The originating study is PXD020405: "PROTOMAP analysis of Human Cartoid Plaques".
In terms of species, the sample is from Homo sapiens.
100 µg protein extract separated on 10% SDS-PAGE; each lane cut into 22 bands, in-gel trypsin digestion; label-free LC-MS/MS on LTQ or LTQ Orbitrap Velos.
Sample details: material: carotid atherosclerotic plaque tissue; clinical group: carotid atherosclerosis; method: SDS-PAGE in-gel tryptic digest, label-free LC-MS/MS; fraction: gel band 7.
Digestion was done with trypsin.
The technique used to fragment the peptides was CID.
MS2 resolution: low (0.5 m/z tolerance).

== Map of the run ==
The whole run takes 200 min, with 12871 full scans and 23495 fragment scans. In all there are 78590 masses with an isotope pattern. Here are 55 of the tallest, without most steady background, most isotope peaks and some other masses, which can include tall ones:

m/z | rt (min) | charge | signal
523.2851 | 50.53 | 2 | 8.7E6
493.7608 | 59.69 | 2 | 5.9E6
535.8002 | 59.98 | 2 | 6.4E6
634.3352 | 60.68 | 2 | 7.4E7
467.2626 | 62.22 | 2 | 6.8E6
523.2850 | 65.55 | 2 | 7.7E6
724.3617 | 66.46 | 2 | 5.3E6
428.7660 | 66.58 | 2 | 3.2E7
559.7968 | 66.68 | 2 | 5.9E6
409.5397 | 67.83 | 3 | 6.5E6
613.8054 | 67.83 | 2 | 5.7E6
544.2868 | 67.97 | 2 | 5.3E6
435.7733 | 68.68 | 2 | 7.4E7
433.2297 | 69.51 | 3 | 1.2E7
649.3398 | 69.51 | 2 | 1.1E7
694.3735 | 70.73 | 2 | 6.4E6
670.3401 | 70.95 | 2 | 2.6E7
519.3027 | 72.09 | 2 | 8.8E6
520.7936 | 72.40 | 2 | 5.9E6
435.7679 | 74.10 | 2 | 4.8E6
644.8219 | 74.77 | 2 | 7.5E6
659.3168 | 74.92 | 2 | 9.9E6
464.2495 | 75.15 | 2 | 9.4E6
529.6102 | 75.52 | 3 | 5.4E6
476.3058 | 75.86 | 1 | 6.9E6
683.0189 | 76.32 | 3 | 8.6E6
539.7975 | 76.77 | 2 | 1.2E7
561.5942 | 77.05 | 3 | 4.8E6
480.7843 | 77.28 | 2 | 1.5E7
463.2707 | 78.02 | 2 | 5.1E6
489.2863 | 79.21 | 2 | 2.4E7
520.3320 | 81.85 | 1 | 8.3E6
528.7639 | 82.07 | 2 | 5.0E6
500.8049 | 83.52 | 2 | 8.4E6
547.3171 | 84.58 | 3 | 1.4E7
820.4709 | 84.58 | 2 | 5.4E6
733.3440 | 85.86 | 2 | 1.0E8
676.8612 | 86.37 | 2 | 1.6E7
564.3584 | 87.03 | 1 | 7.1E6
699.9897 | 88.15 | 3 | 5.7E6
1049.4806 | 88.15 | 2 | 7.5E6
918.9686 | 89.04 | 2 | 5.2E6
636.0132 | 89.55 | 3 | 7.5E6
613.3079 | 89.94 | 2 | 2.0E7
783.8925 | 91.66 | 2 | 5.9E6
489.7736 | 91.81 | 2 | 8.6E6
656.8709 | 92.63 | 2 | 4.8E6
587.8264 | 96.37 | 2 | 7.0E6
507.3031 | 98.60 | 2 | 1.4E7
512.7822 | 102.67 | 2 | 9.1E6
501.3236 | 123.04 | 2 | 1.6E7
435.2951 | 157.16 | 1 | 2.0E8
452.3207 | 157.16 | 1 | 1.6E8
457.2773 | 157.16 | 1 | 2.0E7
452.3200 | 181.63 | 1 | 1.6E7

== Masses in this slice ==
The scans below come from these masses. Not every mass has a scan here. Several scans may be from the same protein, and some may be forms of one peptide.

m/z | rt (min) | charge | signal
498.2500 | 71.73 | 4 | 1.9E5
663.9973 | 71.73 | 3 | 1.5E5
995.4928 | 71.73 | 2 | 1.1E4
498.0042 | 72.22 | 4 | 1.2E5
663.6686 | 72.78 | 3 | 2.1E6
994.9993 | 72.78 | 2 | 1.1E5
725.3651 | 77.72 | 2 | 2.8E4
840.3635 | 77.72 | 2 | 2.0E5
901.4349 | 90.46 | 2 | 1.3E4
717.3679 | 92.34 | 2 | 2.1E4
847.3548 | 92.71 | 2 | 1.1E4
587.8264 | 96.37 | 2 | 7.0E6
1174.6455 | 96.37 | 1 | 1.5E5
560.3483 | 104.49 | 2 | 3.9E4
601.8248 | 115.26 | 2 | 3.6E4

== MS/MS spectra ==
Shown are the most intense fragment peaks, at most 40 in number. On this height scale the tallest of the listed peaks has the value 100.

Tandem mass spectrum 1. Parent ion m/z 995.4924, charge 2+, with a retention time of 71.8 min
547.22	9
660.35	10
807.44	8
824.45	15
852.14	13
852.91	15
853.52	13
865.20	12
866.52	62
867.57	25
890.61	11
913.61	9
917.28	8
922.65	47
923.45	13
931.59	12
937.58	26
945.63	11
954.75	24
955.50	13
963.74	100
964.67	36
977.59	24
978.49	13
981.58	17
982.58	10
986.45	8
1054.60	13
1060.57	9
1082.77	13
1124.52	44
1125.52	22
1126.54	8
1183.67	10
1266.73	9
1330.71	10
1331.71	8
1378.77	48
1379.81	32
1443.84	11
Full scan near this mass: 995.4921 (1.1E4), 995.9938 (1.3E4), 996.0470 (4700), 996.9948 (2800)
Proposed sequence: SKESDIM[+15.9949]TTN[+0.9840]GVIHVVDK
Assignment confidence: 90%
Source protein: Periostin (POSTN, Q15063)
Annotation:
547.22,b5
660.35,b6
807.44,b7
865.20,b16^2
866.52,y8
867.57,y8 iso1
890.61,b8-H2O
922.65,b17^2
981.58,y9
982.58,y9 iso1
986.45,precursor-H2O^2
1082.77,y10
1124.52,b10
1125.52,b10 iso1
1183.67,y11
1330.71,y12
1331.71,y12 iso1
1443.84,y13

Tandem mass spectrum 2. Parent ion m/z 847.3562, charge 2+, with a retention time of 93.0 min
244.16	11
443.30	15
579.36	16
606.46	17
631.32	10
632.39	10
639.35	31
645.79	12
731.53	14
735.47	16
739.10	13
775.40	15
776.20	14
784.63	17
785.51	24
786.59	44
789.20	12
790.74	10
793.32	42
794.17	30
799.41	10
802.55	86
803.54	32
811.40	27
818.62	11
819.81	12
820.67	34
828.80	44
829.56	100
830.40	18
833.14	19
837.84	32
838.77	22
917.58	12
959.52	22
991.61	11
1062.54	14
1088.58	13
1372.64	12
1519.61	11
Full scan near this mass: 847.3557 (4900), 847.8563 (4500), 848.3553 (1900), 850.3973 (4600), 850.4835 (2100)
Proposed sequence: [+27.9949]-TTVLYEC[+57.0215]C[+57.0215]PGYM[+15.9949]R
Assignment confidence: 20%
Competing matches: [+27.9949]-TTVLYEC[+57.0215]C[+57.0215]P[+15.9949]GYMR (15%); something unlisted (65%)
Source protein: Periostin (POSTN, Q15063), if the peptide is right
Annotation, assuming the first:
443.30,b4
606.46,b5
639.35,y5
735.47,b6
799.41,y6
959.52,y7
1088.58,y8
1372.64,b11
1519.61,b12

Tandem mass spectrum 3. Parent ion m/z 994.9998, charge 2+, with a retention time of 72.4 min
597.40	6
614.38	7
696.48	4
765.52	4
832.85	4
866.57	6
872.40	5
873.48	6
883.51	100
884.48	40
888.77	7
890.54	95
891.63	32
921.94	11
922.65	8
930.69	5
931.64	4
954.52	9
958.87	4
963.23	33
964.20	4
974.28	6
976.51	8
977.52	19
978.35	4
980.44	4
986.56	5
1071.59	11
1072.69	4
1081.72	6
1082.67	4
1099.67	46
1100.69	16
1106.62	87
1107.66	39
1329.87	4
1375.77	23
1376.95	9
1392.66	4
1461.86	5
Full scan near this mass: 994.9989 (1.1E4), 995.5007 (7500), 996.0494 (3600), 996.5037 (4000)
Proposed sequence: VNPFRPGDSEPPPAPGAQR
Assignment confidence: 90%
Source protein: Zyxin (ZYX, Q15942)
Annotation:
597.40,b5-NH3
614.38,b5
696.48,y7
866.57,b8-NH3
873.48,y9-NH3
883.51,b8
884.48,b8 iso1
890.54,y9
891.63,y9 iso1
1071.59,a10
1099.67,b10
1100.69,b10 iso1
1106.62,y11
1107.66,y11 iso1
1375.77,y14
1376.95,y14 iso1
1461.86,b14

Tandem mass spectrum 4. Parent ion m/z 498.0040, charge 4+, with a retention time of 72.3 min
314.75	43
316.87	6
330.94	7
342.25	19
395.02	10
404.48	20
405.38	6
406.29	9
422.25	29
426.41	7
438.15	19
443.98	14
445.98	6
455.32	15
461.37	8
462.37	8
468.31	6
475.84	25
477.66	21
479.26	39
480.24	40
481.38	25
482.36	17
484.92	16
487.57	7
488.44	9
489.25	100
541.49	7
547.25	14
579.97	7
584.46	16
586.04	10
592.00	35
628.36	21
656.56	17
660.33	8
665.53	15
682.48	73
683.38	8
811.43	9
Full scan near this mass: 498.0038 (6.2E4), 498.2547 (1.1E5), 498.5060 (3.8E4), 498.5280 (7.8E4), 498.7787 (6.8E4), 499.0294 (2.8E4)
Proposed sequence: SKESDIM[+15.9949]TTNGVIHVVDK
Assignment confidence: 90%
Source protein: Periostin (POSTN, Q15063)
Annotation:
330.94,b6^2
404.48,b7^2
541.49,y10^2
547.25,b5
592.00,y11^2
660.33,b6
665.53,y12^2

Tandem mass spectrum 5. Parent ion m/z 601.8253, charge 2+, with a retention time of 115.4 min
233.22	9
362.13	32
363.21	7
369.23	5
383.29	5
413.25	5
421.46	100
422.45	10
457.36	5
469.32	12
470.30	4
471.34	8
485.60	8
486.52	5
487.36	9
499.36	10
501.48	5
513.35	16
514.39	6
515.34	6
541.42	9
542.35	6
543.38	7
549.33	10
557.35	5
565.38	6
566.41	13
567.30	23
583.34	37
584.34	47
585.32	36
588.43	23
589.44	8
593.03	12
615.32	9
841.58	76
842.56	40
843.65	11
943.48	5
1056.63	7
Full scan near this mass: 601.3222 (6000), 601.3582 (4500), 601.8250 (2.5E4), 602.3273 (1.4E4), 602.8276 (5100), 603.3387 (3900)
Proposed sequence: [+27.9949]-GFEPGVTNILK
Assignment confidence: 80%
Competing matches: something unlisted (20%)
Source protein: Periostin (POSTN, Q15063), if the peptide is right
Annotation:
233.22,b2
362.13,b3
363.21,b3 iso1
421.46,y8^2
469.32,y4-H2O
487.36,y4
588.43,y5
589.44,y5 iso1
593.03,precursor-H2O^2
615.32,b6
841.58,y8
842.56,y8 iso1
943.48,b9
1056.63,b10

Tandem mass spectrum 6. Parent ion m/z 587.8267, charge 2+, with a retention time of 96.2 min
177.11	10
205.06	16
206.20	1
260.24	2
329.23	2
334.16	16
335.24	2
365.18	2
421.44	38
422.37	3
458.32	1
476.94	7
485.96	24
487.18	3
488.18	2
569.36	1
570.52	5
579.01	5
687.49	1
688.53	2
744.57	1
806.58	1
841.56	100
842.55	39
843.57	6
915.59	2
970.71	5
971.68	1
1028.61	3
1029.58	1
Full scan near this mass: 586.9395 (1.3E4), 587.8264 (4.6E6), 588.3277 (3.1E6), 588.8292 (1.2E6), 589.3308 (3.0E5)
Proposed sequence: GFEPGVTNILK
Assignment confidence: 99%
Source protein: Periostin (POSTN, Q15063)
Annotation:
177.11,a2
205.06,b2
260.24,y2
334.16,b3
421.44,y8^2
476.94,y9-H2O^2
485.96,y9^2
570.52,y5-H2O
579.01,precursor-H2O^2
841.56,y8
842.55,y8 iso1
915.59,b9
970.71,y9
971.68,y9 iso1
1028.61,b10
1029.58,b10 iso1

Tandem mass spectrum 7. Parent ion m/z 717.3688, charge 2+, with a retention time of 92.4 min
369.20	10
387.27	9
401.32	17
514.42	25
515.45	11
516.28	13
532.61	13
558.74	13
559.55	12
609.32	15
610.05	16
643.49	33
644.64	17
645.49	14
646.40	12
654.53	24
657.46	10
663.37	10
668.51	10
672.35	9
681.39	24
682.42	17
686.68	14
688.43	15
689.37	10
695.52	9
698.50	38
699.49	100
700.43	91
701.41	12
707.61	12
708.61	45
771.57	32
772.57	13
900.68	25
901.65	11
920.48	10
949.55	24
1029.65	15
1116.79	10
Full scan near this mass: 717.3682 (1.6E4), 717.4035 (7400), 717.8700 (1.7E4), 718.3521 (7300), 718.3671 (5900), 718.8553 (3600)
Proposed sequence: [+27.9949]-GMTSEEKEILIR
Assignment confidence: 85%
Competing matches: something unlisted (15%)
Source protein: Periostin (POSTN, Q15063)
Annotation:
387.27,b4-H2O
401.32,y3
514.42,y4
516.28,b5-H2O
643.49,y5
644.64,y5 iso1
663.37,b6
708.61,precursor-H2O^2
771.57,y6
772.57,y6 iso1
900.68,y7
901.65,y7 iso1
920.48,b8
1029.65,y8
1116.79,y9

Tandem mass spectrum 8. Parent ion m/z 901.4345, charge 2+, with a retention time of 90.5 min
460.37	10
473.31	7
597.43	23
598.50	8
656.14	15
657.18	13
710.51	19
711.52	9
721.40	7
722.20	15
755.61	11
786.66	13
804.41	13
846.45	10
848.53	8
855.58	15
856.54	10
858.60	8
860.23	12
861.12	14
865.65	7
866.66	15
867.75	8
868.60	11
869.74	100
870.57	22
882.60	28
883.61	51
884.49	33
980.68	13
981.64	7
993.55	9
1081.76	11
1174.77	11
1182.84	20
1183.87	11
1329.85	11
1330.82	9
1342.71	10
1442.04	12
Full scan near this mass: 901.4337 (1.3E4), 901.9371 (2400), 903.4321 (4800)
Proposed sequence: [+27.9949]-ESDIM[+15.9949]TTNGVIHVVDK
Assignment confidence: 70%
Competing matches: ES[+27.9949]DIM[+15.9949]TTNGVIHVVDK (20%); something unlisted (10%)
Source protein: Periostin (POSTN, Q15063)
Annotation, assuming the first:
460.37,y4
473.31,b4
597.43,y5
598.50,y5 iso1
710.51,y6
711.52,y6 iso1
721.40,b6
722.20,y13^2
804.41,b7-H2O
866.66,y8
867.75,y8 iso1
980.68,y9
981.64,y9 iso1
993.55,b9
1081.76,y10
1182.84,y11
1183.87,y11 iso1
1329.85,y12
1330.82,y12 iso1
1342.71,b12

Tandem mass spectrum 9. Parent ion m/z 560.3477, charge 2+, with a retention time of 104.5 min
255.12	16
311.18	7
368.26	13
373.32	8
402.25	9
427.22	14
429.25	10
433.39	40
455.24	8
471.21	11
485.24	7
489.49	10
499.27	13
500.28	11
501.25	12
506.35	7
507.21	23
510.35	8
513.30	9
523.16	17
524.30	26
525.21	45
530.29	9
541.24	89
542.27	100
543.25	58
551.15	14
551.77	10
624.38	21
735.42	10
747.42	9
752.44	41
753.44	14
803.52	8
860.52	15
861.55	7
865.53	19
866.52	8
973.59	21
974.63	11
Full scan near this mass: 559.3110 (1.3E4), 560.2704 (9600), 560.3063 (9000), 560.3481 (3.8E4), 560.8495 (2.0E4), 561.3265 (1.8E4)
Proposed sequence: [+27.9949]-LILQNHILK
Assignment confidence: 75%
Competing matches: something unlisted (25%)
Source protein: Periostin (POSTN, Q15063), if the peptide is right
Annotation:
255.12,b2
368.26,b3
373.32,y3
433.39,y7^2
510.35,y4
551.15,precursor-H2O^2
624.38,y5
735.42,y6-NH3
747.42,b6
752.44,y6
753.44,y6 iso1
860.52,b7
861.55,b7 iso1
865.53,y7
866.52,y7 iso1
973.59,b8
974.63,b8 iso1

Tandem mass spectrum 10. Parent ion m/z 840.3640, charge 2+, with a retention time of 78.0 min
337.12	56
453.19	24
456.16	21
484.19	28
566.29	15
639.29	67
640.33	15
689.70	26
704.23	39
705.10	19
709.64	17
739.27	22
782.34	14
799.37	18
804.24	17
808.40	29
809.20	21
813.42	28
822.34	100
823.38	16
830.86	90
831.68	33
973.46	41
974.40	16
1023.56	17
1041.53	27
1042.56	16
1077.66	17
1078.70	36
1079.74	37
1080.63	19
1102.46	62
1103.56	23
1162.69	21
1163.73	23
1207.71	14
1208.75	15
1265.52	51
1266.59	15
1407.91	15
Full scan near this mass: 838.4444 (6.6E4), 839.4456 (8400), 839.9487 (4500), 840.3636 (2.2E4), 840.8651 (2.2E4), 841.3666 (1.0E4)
Proposed sequence: TTVLYEC[+57.0215]C[+71.0371]P[+15.9949]GYMR
Assignment confidence: 60%
Competing matches: TTVLYEC[+57.0215]C[+71.0371]PGYM[+15.9949]R (25%)
Source protein: Periostin (POSTN, Q15063)
Annotation, assuming the first:
639.29,y5
640.33,y5 iso1
813.42,y6
830.86,precursor-H2O^2
973.46,y7
974.40,y7 iso1
1023.56,b8-H2O
1041.53,b8
1042.56,b8 iso1
1102.46,y8
1103.56,y8 iso1
1265.52,y9
1266.59,y9 iso1

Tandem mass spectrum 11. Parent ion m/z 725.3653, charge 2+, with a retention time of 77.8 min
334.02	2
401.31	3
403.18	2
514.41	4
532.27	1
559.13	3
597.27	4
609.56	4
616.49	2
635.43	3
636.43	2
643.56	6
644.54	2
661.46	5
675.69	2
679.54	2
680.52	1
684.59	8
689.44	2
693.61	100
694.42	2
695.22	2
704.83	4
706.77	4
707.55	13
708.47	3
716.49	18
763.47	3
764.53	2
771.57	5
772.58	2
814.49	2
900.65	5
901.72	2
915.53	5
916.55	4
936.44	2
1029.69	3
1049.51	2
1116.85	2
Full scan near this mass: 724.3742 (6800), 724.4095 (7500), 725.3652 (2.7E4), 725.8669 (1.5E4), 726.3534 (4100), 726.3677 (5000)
Against scan 7, the neutral mass is about 15.99 Da heavier. Shared peaks include that scan's y3, y4, y5, y6, y7, y8 and y9. Moved by the same mass: scan 7's b8 to 936.44.
Proposed sequence: [+27.9949]-GM[+15.9949]TSEEKEILIR
Assignment confidence: 85%
Competing matches: something unlisted (15%)
Source protein: Periostin (POSTN, Q15063)
Annotation:
401.31,y3
403.18,b4-H2O
514.41,y4
532.27,b5-H2O
559.13,y9^2
609.56,y10^2
643.56,y5
644.54,y5 iso1
716.49,precursor-H2O^2
771.57,y6
772.58,y6 iso1
900.65,y7
901.72,y7 iso1
936.44,b8
1029.69,y8
1049.51,b9
1116.85,y9

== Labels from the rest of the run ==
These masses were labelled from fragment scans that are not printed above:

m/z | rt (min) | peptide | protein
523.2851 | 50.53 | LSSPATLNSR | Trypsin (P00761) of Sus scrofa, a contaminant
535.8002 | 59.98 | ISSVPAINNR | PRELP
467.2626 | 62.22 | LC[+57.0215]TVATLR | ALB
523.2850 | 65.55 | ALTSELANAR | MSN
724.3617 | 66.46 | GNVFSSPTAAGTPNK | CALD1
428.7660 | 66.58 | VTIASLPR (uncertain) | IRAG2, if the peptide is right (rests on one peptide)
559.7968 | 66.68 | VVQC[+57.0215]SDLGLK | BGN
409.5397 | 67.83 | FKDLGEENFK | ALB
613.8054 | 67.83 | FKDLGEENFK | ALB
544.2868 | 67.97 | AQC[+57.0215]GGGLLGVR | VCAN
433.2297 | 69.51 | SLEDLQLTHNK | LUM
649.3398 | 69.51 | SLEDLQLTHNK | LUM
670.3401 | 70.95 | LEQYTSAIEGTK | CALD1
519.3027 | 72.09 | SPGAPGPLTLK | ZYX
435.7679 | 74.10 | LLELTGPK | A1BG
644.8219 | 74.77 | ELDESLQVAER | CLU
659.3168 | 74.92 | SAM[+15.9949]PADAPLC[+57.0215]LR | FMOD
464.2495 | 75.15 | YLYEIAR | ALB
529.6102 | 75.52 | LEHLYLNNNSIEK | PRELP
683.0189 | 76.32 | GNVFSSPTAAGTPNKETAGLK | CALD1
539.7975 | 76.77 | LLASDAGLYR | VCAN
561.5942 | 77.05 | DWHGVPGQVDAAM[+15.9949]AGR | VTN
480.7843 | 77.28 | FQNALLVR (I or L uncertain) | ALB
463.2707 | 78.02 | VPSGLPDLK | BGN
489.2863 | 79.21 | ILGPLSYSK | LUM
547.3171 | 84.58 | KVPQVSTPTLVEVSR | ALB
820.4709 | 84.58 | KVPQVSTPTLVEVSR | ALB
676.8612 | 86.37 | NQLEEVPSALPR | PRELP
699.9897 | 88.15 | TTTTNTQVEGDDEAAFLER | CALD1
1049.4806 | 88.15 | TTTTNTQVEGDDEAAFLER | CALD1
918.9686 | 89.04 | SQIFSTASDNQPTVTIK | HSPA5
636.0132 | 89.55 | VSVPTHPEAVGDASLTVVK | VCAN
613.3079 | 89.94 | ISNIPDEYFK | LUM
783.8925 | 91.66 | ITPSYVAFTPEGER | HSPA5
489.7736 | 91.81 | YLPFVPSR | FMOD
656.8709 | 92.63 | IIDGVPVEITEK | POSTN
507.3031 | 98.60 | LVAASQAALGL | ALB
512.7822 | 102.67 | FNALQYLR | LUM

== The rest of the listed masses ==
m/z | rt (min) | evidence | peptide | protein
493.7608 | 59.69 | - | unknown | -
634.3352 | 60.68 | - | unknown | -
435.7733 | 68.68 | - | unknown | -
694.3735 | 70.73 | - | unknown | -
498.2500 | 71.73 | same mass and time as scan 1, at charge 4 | SKESDIM[+15.9949]TTN[+0.9840]GVIHVVDK | POSTN
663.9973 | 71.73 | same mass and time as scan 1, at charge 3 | SKESDIM[+15.9949]TTN[+0.9840]GVIHVVDK | POSTN
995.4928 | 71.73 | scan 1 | SKESDIM[+15.9949]TTN[+0.9840]GVIHVVDK | POSTN
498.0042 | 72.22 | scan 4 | SKESDIM[+15.9949]TTNGVIHVVDK | POSTN
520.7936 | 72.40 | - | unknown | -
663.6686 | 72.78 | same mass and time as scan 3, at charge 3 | VNPFRPGDSEPPPAPGAQR | ZYX
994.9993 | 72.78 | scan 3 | VNPFRPGDSEPPPAPGAQR | ZYX
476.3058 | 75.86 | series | probably an ethoxylated polymer, one of a series 44.026 Da apart in neutral mass | -
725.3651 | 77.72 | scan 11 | [+27.9949]-GM[+15.9949]TSEEKEILIR | POSTN
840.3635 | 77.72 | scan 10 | TTVLYEC[+57.0215]C[+71.0371]P[+15.9949]GYMR (site uncertain) | POSTN
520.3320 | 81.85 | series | probably an ethoxylated polymer, one of a series 44.026 Da apart in neutral mass | -
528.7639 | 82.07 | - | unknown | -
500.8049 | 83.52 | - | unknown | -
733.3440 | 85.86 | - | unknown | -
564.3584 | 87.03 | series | probably an ethoxylated polymer, one of a series 44.026 Da apart in neutral mass | -
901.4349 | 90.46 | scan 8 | [+27.9949]-ESDIM[+15.9949]TTNGVIHVVDK (site uncertain) | POSTN
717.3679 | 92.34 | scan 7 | [+27.9949]-GMTSEEKEILIR | POSTN
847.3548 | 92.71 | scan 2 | [+27.9949]-TTVLYEC[+57.0215]C[+57.0215]PGYM[+15.9949]R (only a guess) | POSTN, if the peptide is right
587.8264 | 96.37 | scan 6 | GFEPGVTNILK | POSTN
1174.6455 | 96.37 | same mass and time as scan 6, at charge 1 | GFEPGVTNILK | POSTN
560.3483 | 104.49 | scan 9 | [+27.9949]-LILQNHILK (uncertain) | POSTN, if the peptide is right
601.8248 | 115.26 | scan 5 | [+27.9949]-GFEPGVTNILK (uncertain) | POSTN, if the peptide is right
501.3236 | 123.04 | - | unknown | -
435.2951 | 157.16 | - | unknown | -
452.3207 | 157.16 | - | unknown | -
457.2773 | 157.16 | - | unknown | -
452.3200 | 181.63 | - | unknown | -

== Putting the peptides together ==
- Scans 1, 4, 6, 7, 8, 10 and 11: 5 peptides of Periostin (POSTN, Q15063). These scans cover residues 73-85, 543-554, 576-586 and 609-626 of its 836 residues. Scans 2, 5 and 9 may belong here too.